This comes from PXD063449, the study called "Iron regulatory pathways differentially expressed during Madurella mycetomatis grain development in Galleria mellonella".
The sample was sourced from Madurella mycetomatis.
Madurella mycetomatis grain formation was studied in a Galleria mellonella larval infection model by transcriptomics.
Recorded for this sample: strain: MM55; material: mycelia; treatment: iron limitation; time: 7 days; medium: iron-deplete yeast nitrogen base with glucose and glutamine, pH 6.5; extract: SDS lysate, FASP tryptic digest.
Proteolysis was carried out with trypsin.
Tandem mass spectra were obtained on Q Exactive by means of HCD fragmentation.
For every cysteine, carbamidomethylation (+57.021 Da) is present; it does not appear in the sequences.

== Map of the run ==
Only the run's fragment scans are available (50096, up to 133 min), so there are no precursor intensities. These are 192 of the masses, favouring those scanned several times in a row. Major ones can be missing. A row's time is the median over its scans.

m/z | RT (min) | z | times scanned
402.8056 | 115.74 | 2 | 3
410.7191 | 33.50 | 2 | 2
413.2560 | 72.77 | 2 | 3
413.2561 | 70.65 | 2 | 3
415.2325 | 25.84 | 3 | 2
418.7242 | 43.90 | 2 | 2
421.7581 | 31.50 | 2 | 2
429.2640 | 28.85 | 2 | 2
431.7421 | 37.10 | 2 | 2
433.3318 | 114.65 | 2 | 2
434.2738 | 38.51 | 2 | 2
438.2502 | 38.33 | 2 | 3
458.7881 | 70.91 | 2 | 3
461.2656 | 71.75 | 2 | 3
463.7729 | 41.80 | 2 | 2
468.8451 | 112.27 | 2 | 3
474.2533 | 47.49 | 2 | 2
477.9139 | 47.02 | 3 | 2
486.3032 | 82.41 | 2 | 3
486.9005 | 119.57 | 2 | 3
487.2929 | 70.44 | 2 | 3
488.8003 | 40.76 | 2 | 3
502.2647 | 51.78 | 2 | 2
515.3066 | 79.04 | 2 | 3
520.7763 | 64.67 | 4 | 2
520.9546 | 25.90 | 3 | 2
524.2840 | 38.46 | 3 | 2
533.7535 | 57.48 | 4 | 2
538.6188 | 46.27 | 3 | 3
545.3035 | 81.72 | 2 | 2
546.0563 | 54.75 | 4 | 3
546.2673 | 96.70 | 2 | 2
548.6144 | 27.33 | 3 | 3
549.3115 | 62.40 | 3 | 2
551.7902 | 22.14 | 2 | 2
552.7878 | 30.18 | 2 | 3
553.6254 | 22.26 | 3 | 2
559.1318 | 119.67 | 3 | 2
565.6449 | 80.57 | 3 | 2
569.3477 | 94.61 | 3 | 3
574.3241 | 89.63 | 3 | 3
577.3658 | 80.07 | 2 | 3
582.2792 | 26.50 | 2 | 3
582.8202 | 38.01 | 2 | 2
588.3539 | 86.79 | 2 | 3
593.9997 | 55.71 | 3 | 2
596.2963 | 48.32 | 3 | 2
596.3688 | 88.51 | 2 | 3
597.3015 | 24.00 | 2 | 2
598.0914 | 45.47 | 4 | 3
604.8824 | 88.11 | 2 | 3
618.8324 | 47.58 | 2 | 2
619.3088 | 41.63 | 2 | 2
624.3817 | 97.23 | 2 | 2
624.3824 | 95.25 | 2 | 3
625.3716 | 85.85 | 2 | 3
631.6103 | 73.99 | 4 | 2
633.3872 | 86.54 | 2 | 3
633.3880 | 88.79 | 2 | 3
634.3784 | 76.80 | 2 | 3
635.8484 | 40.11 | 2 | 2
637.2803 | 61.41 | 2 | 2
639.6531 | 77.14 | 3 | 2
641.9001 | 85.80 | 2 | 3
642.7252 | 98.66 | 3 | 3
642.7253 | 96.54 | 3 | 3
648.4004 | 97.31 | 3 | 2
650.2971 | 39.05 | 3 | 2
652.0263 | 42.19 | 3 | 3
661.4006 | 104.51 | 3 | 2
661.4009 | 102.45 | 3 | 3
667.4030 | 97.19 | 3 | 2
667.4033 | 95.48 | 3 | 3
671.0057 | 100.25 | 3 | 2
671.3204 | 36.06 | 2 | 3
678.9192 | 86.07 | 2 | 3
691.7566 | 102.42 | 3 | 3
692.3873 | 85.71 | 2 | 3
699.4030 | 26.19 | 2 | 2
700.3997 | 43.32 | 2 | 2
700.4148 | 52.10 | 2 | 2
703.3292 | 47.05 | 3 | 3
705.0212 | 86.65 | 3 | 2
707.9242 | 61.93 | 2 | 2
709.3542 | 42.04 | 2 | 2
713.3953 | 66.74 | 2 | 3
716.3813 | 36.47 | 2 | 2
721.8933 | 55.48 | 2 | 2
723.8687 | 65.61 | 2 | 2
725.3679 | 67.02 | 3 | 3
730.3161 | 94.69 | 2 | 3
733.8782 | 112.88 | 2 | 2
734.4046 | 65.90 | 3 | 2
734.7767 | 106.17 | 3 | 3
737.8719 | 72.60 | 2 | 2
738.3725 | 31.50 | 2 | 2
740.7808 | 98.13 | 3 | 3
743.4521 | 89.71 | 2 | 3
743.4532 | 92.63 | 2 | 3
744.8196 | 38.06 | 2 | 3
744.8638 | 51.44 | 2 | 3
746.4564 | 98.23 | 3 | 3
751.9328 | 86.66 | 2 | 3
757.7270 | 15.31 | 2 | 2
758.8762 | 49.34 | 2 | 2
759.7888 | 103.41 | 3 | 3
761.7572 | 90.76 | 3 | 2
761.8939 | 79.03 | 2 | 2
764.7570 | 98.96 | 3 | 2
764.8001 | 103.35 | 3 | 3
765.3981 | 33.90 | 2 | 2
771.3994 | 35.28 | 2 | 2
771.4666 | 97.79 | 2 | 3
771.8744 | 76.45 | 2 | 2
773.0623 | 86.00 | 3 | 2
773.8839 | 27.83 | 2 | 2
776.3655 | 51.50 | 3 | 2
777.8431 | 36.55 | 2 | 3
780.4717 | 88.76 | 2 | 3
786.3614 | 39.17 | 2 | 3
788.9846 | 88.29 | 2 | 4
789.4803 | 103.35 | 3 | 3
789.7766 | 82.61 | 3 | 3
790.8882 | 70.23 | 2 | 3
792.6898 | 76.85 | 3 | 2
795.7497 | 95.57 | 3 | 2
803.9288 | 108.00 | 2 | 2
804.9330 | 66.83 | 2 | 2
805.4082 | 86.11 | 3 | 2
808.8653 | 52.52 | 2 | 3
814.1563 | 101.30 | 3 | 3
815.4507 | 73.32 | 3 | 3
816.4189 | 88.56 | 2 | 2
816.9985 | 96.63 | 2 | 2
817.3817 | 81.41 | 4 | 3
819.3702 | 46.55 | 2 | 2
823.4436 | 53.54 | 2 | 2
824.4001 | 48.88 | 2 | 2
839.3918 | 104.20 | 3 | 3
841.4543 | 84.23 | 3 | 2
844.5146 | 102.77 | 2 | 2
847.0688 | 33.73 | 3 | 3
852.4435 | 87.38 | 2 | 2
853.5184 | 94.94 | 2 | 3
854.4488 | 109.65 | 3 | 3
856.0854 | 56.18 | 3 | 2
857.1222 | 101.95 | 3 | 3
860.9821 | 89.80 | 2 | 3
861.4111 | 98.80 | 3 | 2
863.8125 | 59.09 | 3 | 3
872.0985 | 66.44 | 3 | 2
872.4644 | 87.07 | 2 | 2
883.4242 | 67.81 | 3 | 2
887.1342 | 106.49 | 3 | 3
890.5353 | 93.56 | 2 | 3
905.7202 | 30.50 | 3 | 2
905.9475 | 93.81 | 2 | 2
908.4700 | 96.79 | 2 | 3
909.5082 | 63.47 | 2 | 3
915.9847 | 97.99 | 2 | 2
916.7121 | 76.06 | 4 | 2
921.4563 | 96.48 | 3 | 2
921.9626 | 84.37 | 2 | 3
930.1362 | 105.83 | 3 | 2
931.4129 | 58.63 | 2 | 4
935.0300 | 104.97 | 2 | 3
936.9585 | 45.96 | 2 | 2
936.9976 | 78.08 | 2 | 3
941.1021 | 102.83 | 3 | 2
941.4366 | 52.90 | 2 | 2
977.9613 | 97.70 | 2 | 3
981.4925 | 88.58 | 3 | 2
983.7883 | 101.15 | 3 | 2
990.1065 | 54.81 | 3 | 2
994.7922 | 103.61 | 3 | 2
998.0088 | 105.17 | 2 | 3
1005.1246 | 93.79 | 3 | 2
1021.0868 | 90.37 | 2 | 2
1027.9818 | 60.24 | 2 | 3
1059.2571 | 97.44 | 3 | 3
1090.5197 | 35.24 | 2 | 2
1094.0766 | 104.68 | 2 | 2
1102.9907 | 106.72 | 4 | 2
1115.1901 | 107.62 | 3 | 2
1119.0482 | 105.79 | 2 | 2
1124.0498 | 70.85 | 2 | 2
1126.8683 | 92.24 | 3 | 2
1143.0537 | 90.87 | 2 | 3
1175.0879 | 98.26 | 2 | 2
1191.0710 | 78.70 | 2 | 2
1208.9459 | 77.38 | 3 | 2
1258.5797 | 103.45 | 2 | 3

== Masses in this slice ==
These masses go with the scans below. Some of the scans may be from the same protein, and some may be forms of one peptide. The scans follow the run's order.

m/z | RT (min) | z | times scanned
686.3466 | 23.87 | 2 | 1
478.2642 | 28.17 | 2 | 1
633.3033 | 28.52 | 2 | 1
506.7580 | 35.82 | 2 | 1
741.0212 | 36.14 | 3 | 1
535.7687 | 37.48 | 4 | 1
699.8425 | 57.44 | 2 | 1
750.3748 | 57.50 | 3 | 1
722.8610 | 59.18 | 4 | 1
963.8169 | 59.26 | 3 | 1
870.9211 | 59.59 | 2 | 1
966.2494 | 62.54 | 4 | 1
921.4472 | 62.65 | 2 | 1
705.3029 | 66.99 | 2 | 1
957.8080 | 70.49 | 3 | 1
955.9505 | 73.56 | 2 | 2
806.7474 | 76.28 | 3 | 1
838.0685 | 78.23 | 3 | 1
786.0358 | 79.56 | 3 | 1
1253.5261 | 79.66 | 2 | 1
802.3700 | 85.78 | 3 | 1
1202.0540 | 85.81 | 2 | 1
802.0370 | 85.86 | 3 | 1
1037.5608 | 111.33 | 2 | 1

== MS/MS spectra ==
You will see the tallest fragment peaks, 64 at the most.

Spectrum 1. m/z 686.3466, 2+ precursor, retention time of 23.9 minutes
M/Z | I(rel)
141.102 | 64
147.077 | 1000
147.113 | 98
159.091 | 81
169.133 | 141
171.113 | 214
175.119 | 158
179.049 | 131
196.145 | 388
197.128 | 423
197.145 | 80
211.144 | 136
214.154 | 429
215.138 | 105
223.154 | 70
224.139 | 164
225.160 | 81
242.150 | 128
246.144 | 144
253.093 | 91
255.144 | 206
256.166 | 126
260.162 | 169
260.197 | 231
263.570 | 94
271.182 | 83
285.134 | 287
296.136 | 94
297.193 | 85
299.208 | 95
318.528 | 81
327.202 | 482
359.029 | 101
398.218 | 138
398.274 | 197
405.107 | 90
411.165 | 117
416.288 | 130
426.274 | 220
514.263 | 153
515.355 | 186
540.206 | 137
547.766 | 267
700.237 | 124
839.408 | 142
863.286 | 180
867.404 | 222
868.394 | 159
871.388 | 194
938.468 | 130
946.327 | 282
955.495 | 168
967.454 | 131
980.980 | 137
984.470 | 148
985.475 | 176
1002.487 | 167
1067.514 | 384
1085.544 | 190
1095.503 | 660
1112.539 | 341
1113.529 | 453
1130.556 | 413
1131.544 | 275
Peak assignments: none
Best match: unidentified

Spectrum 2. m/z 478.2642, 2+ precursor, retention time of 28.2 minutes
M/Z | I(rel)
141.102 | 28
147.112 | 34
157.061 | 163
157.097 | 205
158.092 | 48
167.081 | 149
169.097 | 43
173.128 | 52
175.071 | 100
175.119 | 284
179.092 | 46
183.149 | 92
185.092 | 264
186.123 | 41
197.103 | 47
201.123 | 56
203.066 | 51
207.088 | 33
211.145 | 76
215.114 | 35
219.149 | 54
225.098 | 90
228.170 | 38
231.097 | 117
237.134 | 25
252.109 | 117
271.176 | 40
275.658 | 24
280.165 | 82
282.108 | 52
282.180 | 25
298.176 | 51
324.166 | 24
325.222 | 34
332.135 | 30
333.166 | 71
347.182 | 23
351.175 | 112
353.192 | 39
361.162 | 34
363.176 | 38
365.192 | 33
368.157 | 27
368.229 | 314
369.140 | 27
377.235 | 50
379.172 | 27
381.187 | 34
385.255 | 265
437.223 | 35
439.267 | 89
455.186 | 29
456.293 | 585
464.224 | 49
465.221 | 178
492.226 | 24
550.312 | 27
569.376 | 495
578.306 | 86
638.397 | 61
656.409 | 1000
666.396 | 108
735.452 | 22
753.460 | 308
Peak assignments: 141.10 (internal AP-CO), 157.10 (internal PS-CO), 158.09 (y1-NH3), 167.08 (internal PS-H2O), 169.10 (internal AP), 173.13 (internal SI-CO), 175.07 (a2), 175.12 (y1), 183.15 (internal PL-CO), 185.09 (internal PS), 201.12 (internal SI), 203.07 (b2), 211.15 (internal PL), 271.18 (y2-NH3), 280.17 (internal PSI-H2O), 282.11 (b3-H2O), 282.18 (internal IAP), 298.18 (internal PSI), 368.23 (y3-NH3), 369.14 (b4-H2O), 377.24 (y7++), 385.26 (y3), 439.27 (y4-NH3), 456.29 (y4), 569.38 (y5), 638.40 (y6-H2O), 656.41 (y6), 735.45 (y7-H2O), 753.46 (y7)
Best match: SDPSIAPLR
Confidence: confident
From: Fatty acid synthase subunit alpha (MMYC01_208575, A0A175W1B6)

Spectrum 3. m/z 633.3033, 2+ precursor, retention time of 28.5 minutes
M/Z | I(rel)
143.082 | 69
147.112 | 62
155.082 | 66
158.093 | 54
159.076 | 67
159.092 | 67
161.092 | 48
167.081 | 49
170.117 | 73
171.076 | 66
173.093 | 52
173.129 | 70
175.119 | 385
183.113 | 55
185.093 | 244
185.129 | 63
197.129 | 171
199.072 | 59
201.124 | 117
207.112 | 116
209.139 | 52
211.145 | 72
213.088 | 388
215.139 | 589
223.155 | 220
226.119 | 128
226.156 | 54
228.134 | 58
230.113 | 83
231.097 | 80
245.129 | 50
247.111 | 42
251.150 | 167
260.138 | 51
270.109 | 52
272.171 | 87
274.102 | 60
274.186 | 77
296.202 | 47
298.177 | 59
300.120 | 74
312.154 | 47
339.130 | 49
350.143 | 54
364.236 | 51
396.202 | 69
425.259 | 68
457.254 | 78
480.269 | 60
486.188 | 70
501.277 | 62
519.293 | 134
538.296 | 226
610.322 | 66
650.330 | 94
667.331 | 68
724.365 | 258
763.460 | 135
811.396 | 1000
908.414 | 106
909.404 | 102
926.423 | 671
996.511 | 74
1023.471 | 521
Peak assignments: 158.09 (y1-NH3), 173.13 (internal TV-CO), 175.12 (y1), 183.11 (internal TV-H2O), 185.09 (internal PD-CO), 201.12 (internal TV), 211.15 (internal IP), 213.09 (internal PD), 215.14 (a2), 274.10 (internal SGE), 274.19 (y2), 300.12 (internal PDS), 538.30 (y4), 667.33 (y5), 724.37 (y6), 811.40 (y7), 908.41 (y8-H2O), 909.40 (y8-NH3), 926.42 (y8), 1023.47 (y9)
Best match: EIPDSGEYTVR
Confidence: confident
From: Fatty acid synthase subunit alpha (MMYC01_208575, A0A175W1B6)

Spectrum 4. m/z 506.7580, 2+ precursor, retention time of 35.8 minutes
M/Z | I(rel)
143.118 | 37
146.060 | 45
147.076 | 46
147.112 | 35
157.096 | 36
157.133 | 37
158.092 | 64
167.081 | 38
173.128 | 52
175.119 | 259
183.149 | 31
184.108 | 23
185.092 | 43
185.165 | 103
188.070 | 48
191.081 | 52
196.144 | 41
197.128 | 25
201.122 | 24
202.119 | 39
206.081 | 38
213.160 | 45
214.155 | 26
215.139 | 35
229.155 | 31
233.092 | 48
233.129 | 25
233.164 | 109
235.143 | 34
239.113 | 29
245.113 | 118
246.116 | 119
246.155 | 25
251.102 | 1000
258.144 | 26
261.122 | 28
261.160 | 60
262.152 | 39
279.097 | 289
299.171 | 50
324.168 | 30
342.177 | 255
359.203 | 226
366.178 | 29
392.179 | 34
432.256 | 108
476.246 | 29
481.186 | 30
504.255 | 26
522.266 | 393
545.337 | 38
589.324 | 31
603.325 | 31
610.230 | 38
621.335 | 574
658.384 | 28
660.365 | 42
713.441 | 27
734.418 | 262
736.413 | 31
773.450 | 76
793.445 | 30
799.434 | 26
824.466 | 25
Peak assignments: 157.10 (internal PS-CO), 158.09 (y1-NH3), 167.08 (internal PS-H2O), 175.12 (y1), 185.09 (internal PS), 185.17 (internal IV-CO), 213.16 (internal IV), 233.13 (internal YP-CO), 251.10 (a2), 261.12 (internal YP), 262.15 (y2), 279.10 (b2), 342.18 (y3-NH3), 359.20 (y3), 392.18 (b3), 504.26 (y4-H2O), 522.27 (y4), 603.33 (y5-H2O), 621.34 (y5), 734.42 (y6)
Best match: DYIVYPSR
Confidence: confident
From: Fatty acid synthase subunit alpha (MMYC01_208575, A0A175W1B6)

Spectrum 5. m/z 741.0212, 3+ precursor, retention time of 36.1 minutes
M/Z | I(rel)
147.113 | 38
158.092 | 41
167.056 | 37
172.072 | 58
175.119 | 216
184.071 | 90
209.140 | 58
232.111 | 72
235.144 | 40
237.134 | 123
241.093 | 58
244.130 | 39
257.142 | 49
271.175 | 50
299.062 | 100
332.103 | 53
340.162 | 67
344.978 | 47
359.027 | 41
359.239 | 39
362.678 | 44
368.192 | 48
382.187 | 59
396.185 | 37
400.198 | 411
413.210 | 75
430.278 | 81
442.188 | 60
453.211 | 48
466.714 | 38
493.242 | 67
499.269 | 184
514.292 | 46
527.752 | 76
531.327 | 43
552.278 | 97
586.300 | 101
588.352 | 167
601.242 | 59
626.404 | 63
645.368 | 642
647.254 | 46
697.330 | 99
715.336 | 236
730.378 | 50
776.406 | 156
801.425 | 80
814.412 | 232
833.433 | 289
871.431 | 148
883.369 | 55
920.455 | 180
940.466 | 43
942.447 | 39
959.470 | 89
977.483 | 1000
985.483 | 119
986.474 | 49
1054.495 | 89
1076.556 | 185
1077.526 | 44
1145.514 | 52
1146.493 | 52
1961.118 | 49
Peak assignments: 158.09 (y1-NH3), 172.07 (internal GN), 175.12 (y1), 209.14 (internal VH-CO), 235.14 (a2), 237.13 (internal VH), 244.13 (internal VGS), 271.18 (y2-NH3), 332.10 (internal GNC), 359.24 (y3), 382.19 (b3-H2O), 400.20 (b3), 430.28 (y4), 453.21 (internal HVSE), 493.24 (b9++), 499.27 (b4), 514.29 (y5-NH3), 531.33 (y5), 586.30 (b5), 588.35 (y6), 645.37 (y7), 697.33 (b6-H2O), 715.34 (b6), 776.41 (y8), 814.41 (b7), 833.43 (y9), 871.43 (b8), 920.46 (y10), 959.47 (y11-H2O), 977.48 (y11), 985.48 (b9), 1076.56 (y12), 1145.51 (b10)
Best match: YVHVSEVGNCVGSGMGGTAALR
Confidence: confident
From: Fatty acid synthase subunit alpha (MMYC01_208575, A0A175W1B6)

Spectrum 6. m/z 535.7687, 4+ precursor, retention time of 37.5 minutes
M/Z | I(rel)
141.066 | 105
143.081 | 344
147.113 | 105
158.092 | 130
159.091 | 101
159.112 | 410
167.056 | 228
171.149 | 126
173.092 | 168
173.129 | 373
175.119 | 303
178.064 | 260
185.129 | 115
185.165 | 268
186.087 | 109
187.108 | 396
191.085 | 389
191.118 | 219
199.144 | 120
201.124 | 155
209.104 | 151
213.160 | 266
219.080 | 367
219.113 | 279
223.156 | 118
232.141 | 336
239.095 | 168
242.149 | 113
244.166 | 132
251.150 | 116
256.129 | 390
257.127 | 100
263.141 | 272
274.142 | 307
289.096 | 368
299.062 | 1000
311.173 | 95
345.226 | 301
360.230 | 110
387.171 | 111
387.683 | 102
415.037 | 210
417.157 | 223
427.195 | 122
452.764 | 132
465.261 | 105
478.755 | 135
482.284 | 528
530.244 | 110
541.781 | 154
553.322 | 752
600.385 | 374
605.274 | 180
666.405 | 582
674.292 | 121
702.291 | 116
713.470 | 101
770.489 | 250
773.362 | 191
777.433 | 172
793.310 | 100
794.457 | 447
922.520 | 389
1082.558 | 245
Peak assignments: 158.09 (a2), 175.12 (y1), 186.09 (b2), 232.14 (y2), 256.13 (internal SSV-H2O), 274.14 (internal SSV), 345.23 (y3), 417.16 (internal CQQ), 465.26 (y4-NH3), 482.28 (y4), 541.78 (y9++), 553.32 (y5), 666.41 (y6), 777.43 (y7-NH3), 794.46 (y7), 922.52 (y8), 1082.56 (y9)
Best match: ANDKNESSVICQQLAHLGR
Confidence: confident
From: Fatty acid synthase subunit alpha (MMYC01_208575, A0A175W1B6)

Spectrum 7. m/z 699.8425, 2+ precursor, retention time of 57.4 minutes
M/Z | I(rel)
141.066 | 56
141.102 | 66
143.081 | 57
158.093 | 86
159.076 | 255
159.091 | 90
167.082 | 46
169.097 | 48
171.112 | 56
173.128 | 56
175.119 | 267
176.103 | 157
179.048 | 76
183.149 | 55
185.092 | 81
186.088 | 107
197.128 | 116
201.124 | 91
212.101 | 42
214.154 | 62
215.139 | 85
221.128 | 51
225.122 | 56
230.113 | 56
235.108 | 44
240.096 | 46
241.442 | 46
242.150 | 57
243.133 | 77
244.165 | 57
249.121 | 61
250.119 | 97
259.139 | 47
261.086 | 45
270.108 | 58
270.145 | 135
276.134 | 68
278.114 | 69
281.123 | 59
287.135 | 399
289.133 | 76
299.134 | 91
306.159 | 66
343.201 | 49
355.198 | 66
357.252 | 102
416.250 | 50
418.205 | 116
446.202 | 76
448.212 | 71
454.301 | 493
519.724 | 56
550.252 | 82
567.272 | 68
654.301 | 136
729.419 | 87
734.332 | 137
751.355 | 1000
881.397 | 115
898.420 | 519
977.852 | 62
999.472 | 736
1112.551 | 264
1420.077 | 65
Peak assignments: 141.07 (b2-H2O), 158.09 (y1-NH3), 159.08 (b2), 167.08 (internal PS-H2O), 175.12 (y1), 185.09 (internal PS), 186.09 (internal GQ), 197.13 (internal LT-H2O), 214.15 (internal QL-CO), 215.14 (internal LT), 221.13 (internal TF-CO), 242.15 (internal QL), 249.12 (internal TF), 259.14 (a3), 270.11 (b3-NH3), 281.12 (internal PSN-H2O), 287.14 (b3), 289.13 (y2-NH3), 299.13 (internal PSN), 306.16 (y2), 446.20 (internal FPSN), 567.27 (y4), 654.30 (y5), 734.33 (y6-NH3), 751.36 (y6), 881.40 (y7-NH3), 898.42 (y7), 999.47 (y8), 1112.55 (y9)
Best match: TGQLTFPSNFMR
Confidence: confident
From: Fatty acid synthase subunit alpha (MMYC01_208575, A0A175W1B6)

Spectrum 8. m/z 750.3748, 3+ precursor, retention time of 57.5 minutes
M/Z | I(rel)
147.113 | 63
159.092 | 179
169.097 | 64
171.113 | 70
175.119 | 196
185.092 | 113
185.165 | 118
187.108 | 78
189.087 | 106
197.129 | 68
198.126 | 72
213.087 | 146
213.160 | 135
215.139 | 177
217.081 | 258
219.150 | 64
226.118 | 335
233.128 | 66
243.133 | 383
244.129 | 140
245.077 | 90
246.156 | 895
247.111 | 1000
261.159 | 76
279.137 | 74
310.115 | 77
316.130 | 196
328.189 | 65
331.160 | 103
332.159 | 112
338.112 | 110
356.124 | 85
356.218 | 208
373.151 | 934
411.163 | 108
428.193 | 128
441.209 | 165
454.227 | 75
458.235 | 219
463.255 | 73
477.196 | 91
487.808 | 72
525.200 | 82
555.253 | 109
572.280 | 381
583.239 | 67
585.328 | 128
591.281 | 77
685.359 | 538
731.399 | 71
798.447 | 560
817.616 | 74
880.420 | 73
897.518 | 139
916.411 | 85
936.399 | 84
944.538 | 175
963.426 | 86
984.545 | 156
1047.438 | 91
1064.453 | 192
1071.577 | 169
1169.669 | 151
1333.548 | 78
Peak assignments: 169.10 (internal SV-H2O), 175.12 (y1), 185.09 (internal SP), 185.17 (internal VL-CO), 187.11 (internal SV), 189.09 (internal TD-CO), 213.09 (internal PD), 213.16 (internal VL), 217.08 (internal TD), 226.12 (b2-H2O), 244.13 (b2), 245.08 (internal DE), 246.16 (y2), 331.16 (b3), 441.21 (y4-NH3), 458.24 (y4), 477.20 (internal PYTD), 555.25 (y5-NH3), 572.28 (y5), 591.28 (b5), 685.36 (y6), 798.45 (y7), 897.52 (y8), 936.40 (b8), 984.55 (y9), 1047.44 (b9-NH3), 1064.45 (b9), 1071.58 (y10)
Best match: DKSPYTDEQLSSVLLNPDAR at M+1
Confidence: confident
From: Fatty acid synthase subunit alpha (MMYC01_208575, A0A175W1B6)

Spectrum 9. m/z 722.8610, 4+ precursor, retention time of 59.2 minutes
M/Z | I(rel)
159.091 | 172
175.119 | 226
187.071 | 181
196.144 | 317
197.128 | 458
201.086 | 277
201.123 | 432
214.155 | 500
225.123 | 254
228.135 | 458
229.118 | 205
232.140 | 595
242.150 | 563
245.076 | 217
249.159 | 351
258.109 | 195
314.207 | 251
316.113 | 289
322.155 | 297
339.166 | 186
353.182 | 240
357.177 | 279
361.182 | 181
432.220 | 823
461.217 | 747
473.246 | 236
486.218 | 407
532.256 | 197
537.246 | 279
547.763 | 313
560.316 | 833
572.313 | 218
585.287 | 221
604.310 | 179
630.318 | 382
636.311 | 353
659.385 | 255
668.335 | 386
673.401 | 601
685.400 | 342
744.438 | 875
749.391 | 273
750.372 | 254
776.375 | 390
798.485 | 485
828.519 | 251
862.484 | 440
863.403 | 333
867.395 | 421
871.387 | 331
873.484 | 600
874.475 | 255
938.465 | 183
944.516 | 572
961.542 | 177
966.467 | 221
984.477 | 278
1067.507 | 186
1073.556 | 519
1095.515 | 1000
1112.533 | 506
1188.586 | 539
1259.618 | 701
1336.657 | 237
Peak assignments: 175.12 (y1), 187.07 (internal AD), 201.09 (internal EA), 201.12 (internal EV-CO), 214.16 (a2), 225.12 (b2-NH3), 229.12 (internal EV), 232.14 (y2), 242.15 (b2), 245.08 (internal DE), 258.11 (internal AEG), 316.11 (internal ADE), 353.18 (b3-NH3), 361.18 (y3), 432.22 (y4), 547.76 (b9-H2O++), 560.32 (y5), 604.31 (b10-H2O++), 630.32 (y12++), 668.34 (b11-H2O++), 673.40 (y6), 744.44 (y7), 867.40 (b7-NH3), 873.48 (y8), 944.52 (y9), 966.47 (b8-NH3), 1073.56 (y10), 1095.52 (b9-NH3), 1112.53 (b9), 1188.59 (y11), 1259.62 (y12), 1336.66 (b11-NH3)
Best match: QIQNDREVELQYLADEAEALKAEGR
Confidence: probable
From: Fatty acid synthase subunit alpha (MMYC01_208575, A0A175W1B6)

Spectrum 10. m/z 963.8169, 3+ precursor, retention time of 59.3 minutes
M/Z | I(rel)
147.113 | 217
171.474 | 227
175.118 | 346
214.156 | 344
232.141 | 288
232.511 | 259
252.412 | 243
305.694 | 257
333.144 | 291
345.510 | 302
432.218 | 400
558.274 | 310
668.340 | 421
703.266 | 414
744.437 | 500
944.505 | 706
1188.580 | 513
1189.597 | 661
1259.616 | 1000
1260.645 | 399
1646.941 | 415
Peak assignments: 175.12 (y1), 214.16 (a2), 232.14 (y2), 432.22 (y4), 744.44 (y7), 944.51 (y9), 1188.58 (y11), 1259.62 (y12)
Best match: QIQNDREVELQYLADEAEALKAEGR at M+1
Confidence: probable
From: Fatty acid synthase subunit alpha (MMYC01_208575, A0A175W1B6)

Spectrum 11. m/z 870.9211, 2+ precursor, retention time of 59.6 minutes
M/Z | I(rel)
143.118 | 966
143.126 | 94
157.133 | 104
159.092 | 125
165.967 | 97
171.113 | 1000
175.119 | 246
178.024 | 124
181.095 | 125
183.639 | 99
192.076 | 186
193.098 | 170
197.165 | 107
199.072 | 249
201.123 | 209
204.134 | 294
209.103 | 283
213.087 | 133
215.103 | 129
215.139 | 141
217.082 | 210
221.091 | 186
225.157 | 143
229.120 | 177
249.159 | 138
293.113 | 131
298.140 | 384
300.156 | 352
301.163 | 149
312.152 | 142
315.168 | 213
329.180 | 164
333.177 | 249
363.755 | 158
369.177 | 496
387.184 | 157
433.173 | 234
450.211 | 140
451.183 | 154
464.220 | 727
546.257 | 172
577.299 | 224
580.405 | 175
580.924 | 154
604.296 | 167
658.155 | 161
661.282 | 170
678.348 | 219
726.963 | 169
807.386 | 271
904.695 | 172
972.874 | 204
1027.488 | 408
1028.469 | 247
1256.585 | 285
Peak assignments: 143.12 (a2), 171.11 (b2), 193.10 (internal GY-CO), 199.07 (internal ES-H2O), 201.12 (internal VE-CO), 204.13 (y2), 215.10 (internal VD), 215.14 (internal TI), 217.08 (internal ES), 221.09 (internal GY), 229.12 (internal VE), 293.11 (internal YE), 300.16 (b3), 315.17 (y3-H2O), 333.18 (y3), 369.18 (b4-H2O), 387.18 (b4), 451.18 (internal GYET), 464.22 (y4), 577.30 (y5), 678.35 (y6), 807.39 (y7), 1027.49 (y9)
Best match: AVESVDIGYETIMEGK
Confidence: confident
From: Fatty acid synthase subunit alpha (MMYC01_208575, A0A175W1B6)

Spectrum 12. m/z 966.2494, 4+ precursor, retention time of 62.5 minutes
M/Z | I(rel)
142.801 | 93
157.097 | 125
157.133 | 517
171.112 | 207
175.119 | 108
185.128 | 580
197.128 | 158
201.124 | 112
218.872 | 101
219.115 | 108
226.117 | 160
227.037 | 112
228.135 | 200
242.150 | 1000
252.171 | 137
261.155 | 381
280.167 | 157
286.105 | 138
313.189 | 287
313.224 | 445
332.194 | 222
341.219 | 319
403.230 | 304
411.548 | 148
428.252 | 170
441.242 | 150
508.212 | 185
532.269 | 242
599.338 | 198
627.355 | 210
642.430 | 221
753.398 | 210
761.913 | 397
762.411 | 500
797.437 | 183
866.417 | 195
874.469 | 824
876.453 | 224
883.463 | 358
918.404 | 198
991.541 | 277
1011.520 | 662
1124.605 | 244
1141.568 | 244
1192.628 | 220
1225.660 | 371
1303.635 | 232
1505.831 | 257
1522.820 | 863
Peak assignments: 157.10 (internal GV), 157.13 (a2), 171.11 (internal LG), 185.13 (b2), 201.12 (internal IS), 226.12 (internal GAP), 228.14 (internal GVA), 242.15 (b3), 261.16 (y2), 313.19 (internal GAAL), 313.22 (a4), 332.19 (y3), 341.22 (b4), 403.23 (y4), 428.25 (internal ALKD), 532.27 (y5), 627.36 (b7), 753.40 (y15-NH3++), 761.91 (y15++), 762.41 (y15++ isotope), 797.44 (y16++), 874.47 (y9), 883.46 (b11), 1011.52 (y10), 1124.61 (y11), 1225.66 (y12), 1522.82 (y15)
Best match: ALGVASQGAGAALKDIEISTDENGAPTVTLHGTALEAANK
Confidence: probable
From: Fatty acid synthase subunit alpha (MMYC01_208575, A0A175W1B6)

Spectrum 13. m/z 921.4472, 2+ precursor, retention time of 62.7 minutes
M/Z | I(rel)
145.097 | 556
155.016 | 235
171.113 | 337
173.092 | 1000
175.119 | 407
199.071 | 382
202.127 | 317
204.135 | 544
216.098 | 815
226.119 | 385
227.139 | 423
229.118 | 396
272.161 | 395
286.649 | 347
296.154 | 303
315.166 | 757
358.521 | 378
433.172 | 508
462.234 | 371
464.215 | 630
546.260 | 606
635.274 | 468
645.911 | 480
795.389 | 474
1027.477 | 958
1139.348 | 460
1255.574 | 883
Relative to scan 11, this peptide measures about 101.05 Da heavier. Shared peaks include that scan's y2, y4 and y9. Moved by the same mass: scan 11's b2 to 272.16 (b3 here).
Peak assignments: 145.10 (a2), 171.11 (internal AV), 173.09 (b2), 204.14 (y2), 229.12 (internal VE), 272.16 (b3), 315.17 (y3-H2O), 464.22 (y4), 1027.48 (y9), 1255.57 (y11)
Best match: TAVESVDIGYETIMEGK
Confidence: probable
From: Fatty acid synthase subunit alpha (MMYC01_208575, A0A175W1B6)

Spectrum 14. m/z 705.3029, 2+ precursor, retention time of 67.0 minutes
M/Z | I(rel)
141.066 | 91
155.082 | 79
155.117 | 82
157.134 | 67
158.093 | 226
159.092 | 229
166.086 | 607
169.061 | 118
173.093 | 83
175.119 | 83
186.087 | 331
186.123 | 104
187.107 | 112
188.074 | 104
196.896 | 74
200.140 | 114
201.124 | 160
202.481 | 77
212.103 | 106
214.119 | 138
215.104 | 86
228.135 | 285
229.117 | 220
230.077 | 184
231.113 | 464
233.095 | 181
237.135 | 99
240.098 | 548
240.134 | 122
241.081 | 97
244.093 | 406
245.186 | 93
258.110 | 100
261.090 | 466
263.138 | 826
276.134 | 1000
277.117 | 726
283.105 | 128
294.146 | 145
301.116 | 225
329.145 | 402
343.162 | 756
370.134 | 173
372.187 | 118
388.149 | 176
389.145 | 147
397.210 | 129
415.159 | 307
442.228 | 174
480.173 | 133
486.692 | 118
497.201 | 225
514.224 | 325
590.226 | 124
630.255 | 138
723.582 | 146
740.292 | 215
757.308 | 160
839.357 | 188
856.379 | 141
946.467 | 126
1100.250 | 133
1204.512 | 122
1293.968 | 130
Peak assignments: 158.09 (a2), 166.09 (y1), 169.06 (b2-NH3), 186.09 (b2), 276.13 (y2-H2O), 277.12 (y2-NH3), 283.11 (b3-H2O), 294.15 (y2), 301.12 (b3), 329.15 (internal DNV), 343.16 (internal VDQ), 415.16 (b4), 442.23 (internal VDQV), 497.20 (b5-NH3), 514.22 (b5), 740.29 (b7-NH3), 757.31 (b7), 839.36 (b8-NH3), 856.38 (b8)
Best match: NADNVDQVMEQF
Confidence: confident
From: Fatty acid synthase subunit alpha (MMYC01_208575, A0A175W1B6)

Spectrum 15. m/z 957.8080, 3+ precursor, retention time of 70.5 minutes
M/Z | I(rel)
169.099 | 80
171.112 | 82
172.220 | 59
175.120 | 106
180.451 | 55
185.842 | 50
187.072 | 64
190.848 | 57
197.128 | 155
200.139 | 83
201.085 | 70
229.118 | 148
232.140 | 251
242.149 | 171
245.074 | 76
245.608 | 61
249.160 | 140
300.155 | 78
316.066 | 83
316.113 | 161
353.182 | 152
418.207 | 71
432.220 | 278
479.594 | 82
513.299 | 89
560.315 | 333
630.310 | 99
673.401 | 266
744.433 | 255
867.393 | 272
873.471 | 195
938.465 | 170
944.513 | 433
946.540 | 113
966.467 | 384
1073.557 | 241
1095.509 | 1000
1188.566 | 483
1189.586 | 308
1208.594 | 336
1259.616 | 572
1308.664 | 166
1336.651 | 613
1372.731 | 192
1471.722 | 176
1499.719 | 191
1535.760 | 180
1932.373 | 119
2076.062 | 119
Compared with scan 9, this peptide measures about 17.01 Da lighter. The peaks in common include that scan's y6, y7, y8, y9, y10, y11, y12 and y12++. Shifted by that mass: scan 9's b9 to 1095.51.
Peak assignments: 175.12 (y1), 187.07 (internal AD), 197.13 (a2), 200.14 (internal KA), 201.09 (internal EA), 229.12 (internal EV), 232.14 (y2), 242.15 (internal IQ), 300.16 (internal LAD), 316.11 (internal ADE), 353.18 (b3), 432.22 (y4), 560.32 (y5), 630.31 (y12++), 673.40 (y6), 744.43 (y7), 867.39 (b7), 873.47 (y8), 938.47 (a8), 944.51 (y9), 966.47 (b8), 1073.56 (y10), 1095.51 (b9), 1188.57 (y11), 1208.59 (b10), 1259.62 (y12), 1336.65 (b11), 1372.73 (y13), 1471.72 (a12), 1499.72 (b12), 1535.76 (y14)
Best match: (-17.03)-QIQNDREVELQYLADEAEALKAEGR
Confidence: confident
From: Fatty acid synthase subunit alpha (MMYC01_208575, A0A175W1B6)

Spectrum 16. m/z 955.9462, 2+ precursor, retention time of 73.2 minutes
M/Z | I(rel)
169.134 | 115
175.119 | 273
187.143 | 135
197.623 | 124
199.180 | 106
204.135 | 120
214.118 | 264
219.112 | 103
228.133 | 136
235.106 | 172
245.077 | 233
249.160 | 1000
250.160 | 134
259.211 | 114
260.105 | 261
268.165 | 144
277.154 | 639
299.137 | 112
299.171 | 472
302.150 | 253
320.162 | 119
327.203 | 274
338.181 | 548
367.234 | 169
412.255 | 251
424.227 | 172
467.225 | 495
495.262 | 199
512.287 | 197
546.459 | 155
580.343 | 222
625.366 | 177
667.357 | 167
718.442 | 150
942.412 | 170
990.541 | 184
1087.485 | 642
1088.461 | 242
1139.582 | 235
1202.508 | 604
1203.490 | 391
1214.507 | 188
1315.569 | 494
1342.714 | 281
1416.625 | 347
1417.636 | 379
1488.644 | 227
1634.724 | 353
Peak assignments: 175.12 (y1), 219.11 (internal FA), 245.08 (internal DE), 249.16 (a2), 277.15 (b2), 302.15 (internal FAT-H2O), 320.16 (internal FAT), 338.18 (y2), 424.23 (b3), 467.23 (y3), 495.26 (b4), 1087.49 (y8), 1202.51 (y9), 1315.57 (y10), 1416.63 (y11), 1417.64 (y11 isotope), 1634.72 (y13)
Best match: YLFATLDEQTFDEYR
Confidence: confident
From: Fatty acid synthase subunit alpha (MMYC01_208575, A0A175W1B6)

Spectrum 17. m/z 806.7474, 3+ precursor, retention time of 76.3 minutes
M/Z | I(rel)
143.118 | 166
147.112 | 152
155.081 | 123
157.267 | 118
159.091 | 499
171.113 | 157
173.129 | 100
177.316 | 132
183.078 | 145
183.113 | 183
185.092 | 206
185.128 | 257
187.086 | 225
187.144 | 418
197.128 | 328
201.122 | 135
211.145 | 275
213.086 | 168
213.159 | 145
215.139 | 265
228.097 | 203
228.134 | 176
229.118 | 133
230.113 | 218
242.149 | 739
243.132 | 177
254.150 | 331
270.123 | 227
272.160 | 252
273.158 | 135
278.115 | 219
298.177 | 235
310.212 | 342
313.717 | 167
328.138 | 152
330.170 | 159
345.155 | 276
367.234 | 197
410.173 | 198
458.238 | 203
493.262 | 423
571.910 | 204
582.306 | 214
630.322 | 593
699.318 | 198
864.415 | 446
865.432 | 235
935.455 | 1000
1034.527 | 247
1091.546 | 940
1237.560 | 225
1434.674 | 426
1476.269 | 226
Peak assignments: 147.11 (y1), 159.09 (immonium W), 228.13 (internal GVA), 242.15 (b3), 254.15 (internal GLT-H2O), 272.16 (internal GLT), 345.16 (internal TWG), 458.24 (internal TWGL), 493.26 (y5), 582.31 (b6-H2O), 630.32 (y6), 864.42 (y8), 935.46 (y9), 1034.53 (y10), 1091.55 (y11), 1434.67 (y14)
Best match: GALATWGLTIDDLGVASFHGTSTK
Confidence: probable
From: Fatty acid synthase subunit alpha (MMYC01_208575, A0A175W1B6)

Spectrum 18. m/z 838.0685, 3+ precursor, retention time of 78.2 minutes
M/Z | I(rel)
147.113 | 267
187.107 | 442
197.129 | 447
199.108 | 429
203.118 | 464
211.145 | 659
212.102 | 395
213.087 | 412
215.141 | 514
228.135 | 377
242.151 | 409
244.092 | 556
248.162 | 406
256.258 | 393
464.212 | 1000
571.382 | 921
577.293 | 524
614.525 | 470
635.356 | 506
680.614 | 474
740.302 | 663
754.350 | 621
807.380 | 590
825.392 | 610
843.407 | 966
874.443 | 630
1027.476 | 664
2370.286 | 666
Relative to scan 13, this peptide measures about 670.30 Da heavier. Shared peaks include that scan's y4 and y9. Moved by the same mass: that scan's b2 to 843.41 (b9 here).
Peak assignments: 147.11 (y1), 187.11 (y2-NH3), 199.11 (b2), 242.15 (internal VAA), 464.21 (y4), 577.29 (y5), 754.35 (b8-H2O), 807.38 (y7), 825.39 (b9-H2O), 843.41 (b9), 1027.48 (y9)
Best match: TPVAACATAVESVDIGYETIMEGK
Confidence: probable
From: Fatty acid synthase subunit alpha (MMYC01_208575, A0A175W1B6)

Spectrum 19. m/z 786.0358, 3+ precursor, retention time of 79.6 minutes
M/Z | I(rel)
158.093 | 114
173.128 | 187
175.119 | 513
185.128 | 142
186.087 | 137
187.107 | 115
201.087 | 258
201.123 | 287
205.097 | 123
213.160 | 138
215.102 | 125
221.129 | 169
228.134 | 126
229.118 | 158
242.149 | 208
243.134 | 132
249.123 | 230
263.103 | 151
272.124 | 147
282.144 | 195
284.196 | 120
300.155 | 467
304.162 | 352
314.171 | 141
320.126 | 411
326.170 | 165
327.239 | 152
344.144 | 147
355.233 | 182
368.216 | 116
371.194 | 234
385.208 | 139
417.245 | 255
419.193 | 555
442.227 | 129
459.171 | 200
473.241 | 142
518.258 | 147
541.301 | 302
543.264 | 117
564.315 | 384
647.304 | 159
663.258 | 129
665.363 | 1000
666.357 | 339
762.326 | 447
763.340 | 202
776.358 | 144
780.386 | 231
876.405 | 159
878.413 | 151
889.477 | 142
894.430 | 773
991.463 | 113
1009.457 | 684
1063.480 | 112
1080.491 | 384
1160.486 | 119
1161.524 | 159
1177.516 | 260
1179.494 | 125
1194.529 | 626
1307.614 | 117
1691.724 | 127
Peak assignments: 158.09 (y1-NH3), 173.13 (internal IS-CO), 175.12 (y1), 186.09 (internal NA), 187.11 (internal DV-CO), 201.12 (internal IS), 205.10 (internal GF), 215.10 (internal DV), 221.13 (internal TF-CO), 228.13 (internal IN), 229.12 (internal VE), 243.13 (internal LE), 249.12 (internal TF), 263.10 (internal FD), 304.16 (b3), 320.13 (internal GFD), 344.14 (internal DVE), 417.25 (y3), 419.19 (b4), 459.17 (internal DVED), 518.26 (b5), 564.32 (y4), 647.30 (b6), 665.36 (y5), 762.33 (b7), 780.39 (y6), 876.41 (y7-H2O), 894.43 (y7), 991.46 (y8-H2O), 1009.46 (y8), 1063.48 (y9-NH3), 1080.49 (y9), 1177.52 (y10-NH3), 1194.53 (y10), 1307.61 (y11), 1691.72 (b16)
Best match: VGFDVEDISSINADNDTFLER
Confidence: confident
From: Fatty acid synthase subunit alpha (MMYC01_208575, A0A175W1B6)

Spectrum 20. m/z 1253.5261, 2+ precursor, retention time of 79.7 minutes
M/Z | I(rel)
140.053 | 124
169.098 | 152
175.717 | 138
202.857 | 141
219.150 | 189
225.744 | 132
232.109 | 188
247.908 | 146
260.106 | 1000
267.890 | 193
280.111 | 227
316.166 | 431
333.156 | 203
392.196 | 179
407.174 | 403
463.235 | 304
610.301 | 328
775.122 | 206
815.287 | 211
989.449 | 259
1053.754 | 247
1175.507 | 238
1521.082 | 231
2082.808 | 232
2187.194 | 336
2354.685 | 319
Peak assignments: 232.11 (a2), 260.11 (b2), 333.16 (internal FAN), 392.20 (y3), 407.17 (b3), 463.24 (y4), 610.30 (y5), 989.45 (y8), 1175.51 (y10)
Best match: VCFVGGFDDFGEEGSYEFANMK at M+1
Confidence: probable
From: Fatty acid synthase subunit alpha (MMYC01_208575, A0A175W1B6)

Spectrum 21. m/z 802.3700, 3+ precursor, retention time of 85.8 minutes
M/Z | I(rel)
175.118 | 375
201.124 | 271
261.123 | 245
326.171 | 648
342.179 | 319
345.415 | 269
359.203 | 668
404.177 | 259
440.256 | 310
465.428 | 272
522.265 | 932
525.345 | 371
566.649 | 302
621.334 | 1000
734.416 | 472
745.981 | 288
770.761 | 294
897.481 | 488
Peak assignments: 175.12 (y1), 261.12 (internal YP), 342.18 (y3-NH3), 359.20 (y3), 522.27 (y4), 621.33 (y5), 734.42 (y6), 897.48 (y7)
Best match: NADNVDQVMEQFDYIVYPSR at M+2
Confidence: probable
From: Fatty acid synthase subunit alpha (MMYC01_208575, A0A175W1B6)

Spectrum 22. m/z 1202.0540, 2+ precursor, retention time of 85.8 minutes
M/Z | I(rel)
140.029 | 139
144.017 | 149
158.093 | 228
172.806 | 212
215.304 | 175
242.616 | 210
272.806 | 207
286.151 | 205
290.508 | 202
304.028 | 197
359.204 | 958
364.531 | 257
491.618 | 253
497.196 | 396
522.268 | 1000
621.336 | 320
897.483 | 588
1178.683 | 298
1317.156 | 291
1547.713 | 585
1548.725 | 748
Relative to scan 4, the neutral mass is about 1390.59 Da heavier. Shared peaks include scan 4's y3, y4 and y5.
Peak assignments: 158.09 (a2), 359.20 (y3), 497.20 (b5-NH3), 522.27 (y4), 621.34 (y5), 897.48 (y7), 1547.71 (y12), 1548.73 (y12 isotope)
Best match: NADNVDQVMEQFDYIVYPSR
Confidence: probable
From: Fatty acid synthase subunit alpha (MMYC01_208575, A0A175W1B6)

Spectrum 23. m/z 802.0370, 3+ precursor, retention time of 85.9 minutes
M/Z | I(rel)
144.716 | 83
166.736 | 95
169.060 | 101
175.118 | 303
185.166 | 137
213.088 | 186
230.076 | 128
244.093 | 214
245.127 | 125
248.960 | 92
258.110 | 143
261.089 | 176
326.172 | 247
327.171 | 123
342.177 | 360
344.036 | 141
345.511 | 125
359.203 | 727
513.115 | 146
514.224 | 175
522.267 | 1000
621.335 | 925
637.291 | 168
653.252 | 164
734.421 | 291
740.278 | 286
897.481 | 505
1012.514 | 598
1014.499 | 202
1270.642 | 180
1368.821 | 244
Peak assignments: 169.06 (b2-NH3), 175.12 (y1), 230.08 (internal DN), 244.09 (internal DQ), 245.13 (y2-NH3), 258.11 (internal EQ), 261.09 (internal ME), 342.18 (y3-NH3), 359.20 (y3), 514.22 (b5), 522.27 (y4), 621.34 (y5), 734.42 (y6), 740.28 (b7-NH3), 897.48 (y7), 1012.51 (y8)
Best match: NADNVDQVMEQFDYIVYPSR at M+1
Confidence: probable
From: Fatty acid synthase subunit alpha (MMYC01_208575, A0A175W1B6)

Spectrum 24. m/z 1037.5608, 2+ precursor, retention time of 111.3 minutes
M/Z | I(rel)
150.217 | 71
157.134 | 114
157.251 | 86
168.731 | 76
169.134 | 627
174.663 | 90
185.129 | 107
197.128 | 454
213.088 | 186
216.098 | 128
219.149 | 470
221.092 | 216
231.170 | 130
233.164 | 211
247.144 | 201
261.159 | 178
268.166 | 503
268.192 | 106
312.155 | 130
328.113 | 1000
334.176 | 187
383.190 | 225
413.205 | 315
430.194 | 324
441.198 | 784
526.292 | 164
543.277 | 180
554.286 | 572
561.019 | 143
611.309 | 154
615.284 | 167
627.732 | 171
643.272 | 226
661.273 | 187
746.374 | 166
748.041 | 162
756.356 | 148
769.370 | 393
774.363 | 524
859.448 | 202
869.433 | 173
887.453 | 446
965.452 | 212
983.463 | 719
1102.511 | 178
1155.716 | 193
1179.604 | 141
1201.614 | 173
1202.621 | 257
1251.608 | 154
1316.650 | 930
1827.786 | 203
Peak assignments: 221.09 (b2), 231.17 (y2), 268.17 (internal GIP), 312.16 (internal VDP), 328.11 (internal PDD), 334.18 (b3), 383.19 (internal GIPD), 430.19 (internal SQVD), 441.20 (internal IPDD), 554.29 (internal PDDII), 643.27 (b6-H2O), 661.27 (b6), 746.37 (a7), 756.36 (b7-H2O), 774.36 (b7), 869.43 (b8-H2O), 887.45 (b8), 1201.61 (b11), 1202.62 (b11 isotope), 1316.65 (b12)
Best match: YGIPDDIISQVDPVALFVL
Confidence: probable
From: Fatty acid synthase subunit alpha (MMYC01_208575, A0A175W1B6)

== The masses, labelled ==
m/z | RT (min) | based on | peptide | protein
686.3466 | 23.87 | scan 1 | no label | -
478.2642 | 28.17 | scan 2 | SDPSIAPLR | Fatty acid synthase subunit alpha (A0A175W1B6)
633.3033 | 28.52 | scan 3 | EIPDSGEYTVR | Fatty acid synthase subunit alpha (A0A175W1B6)
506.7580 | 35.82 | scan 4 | DYIVYPSR | Fatty acid synthase subunit alpha (A0A175W1B6)
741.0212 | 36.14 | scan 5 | YVHVSEVGNCVGSGMGGTAALR | Fatty acid synthase subunit alpha (A0A175W1B6)
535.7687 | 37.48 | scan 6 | ANDKNESSVICQQLAHLGR | Fatty acid synthase subunit alpha (A0A175W1B6)
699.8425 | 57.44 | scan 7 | TGQLTFPSNFMR | Fatty acid synthase subunit alpha (A0A175W1B6)
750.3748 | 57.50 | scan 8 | DKSPYTDEQLSSVLLNPDAR at M+1 | Fatty acid synthase subunit alpha (A0A175W1B6)
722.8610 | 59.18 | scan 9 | QIQNDREVELQYLADEAEALKAEGR | Fatty acid synthase subunit alpha (A0A175W1B6)
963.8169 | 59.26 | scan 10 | QIQNDREVELQYLADEAEALKAEGR at M+1 | Fatty acid synthase subunit alpha (A0A175W1B6)
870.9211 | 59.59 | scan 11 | AVESVDIGYETIMEGK | Fatty acid synthase subunit alpha (A0A175W1B6)
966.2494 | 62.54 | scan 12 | ALGVASQGAGAALKDIEISTDENGAPTVTLHGTALEAANK | Fatty acid synthase subunit alpha (A0A175W1B6)
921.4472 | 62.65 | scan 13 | TAVESVDIGYETIMEGK | Fatty acid synthase subunit alpha (A0A175W1B6)
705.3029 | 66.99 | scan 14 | NADNVDQVMEQF | Fatty acid synthase subunit alpha (A0A175W1B6)
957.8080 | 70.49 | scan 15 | (-17.03)-QIQNDREVELQYLADEAEALKAEGR | Fatty acid synthase subunit alpha (A0A175W1B6)
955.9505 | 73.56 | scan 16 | YLFATLDEQTFDEYR | Fatty acid synthase subunit alpha (A0A175W1B6)
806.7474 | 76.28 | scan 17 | GALATWGLTIDDLGVASFHGTSTK | Fatty acid synthase subunit alpha (A0A175W1B6)
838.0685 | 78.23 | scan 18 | TPVAACATAVESVDIGYETIMEGK | Fatty acid synthase subunit alpha (A0A175W1B6)
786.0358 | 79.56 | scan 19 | VGFDVEDISSINADNDTFLER | Fatty acid synthase subunit alpha (A0A175W1B6)
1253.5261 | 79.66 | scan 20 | VCFVGGFDDFGEEGSYEFANMK at M+1 | Fatty acid synthase subunit alpha (A0A175W1B6)
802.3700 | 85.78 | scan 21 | NADNVDQVMEQFDYIVYPSR at M+2 | Fatty acid synthase subunit alpha (A0A175W1B6)
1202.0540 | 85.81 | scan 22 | NADNVDQVMEQFDYIVYPSR | Fatty acid synthase subunit alpha (A0A175W1B6)
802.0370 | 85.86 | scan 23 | NADNVDQVMEQFDYIVYPSR at M+1 | Fatty acid synthase subunit alpha (A0A175W1B6)
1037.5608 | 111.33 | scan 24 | YGIPDDIISQVDPVALFVL | Fatty acid synthase subunit alpha (A0A175W1B6)

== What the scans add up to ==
- Scans 2, 3, 4, 5, 6, 7, 8, 9, 10, 11, 12, 13, 14, 15, 16, 17, 18, 19, 20, 21, 22, 23 and 24: 19 peptides of Fatty acid synthase subunit alpha (MMYC01_208575, A0A175W1B6). These scans cover residues 1123-1133, 1165-1183, 1204-1225, 1267-1290, 1293-1314, 1423-1447, 1485-1536, 1580-1599, 1630-1644, 1672-1691, 1698-1709, 1742-1762 and 1798-1837 of its 1862 residues.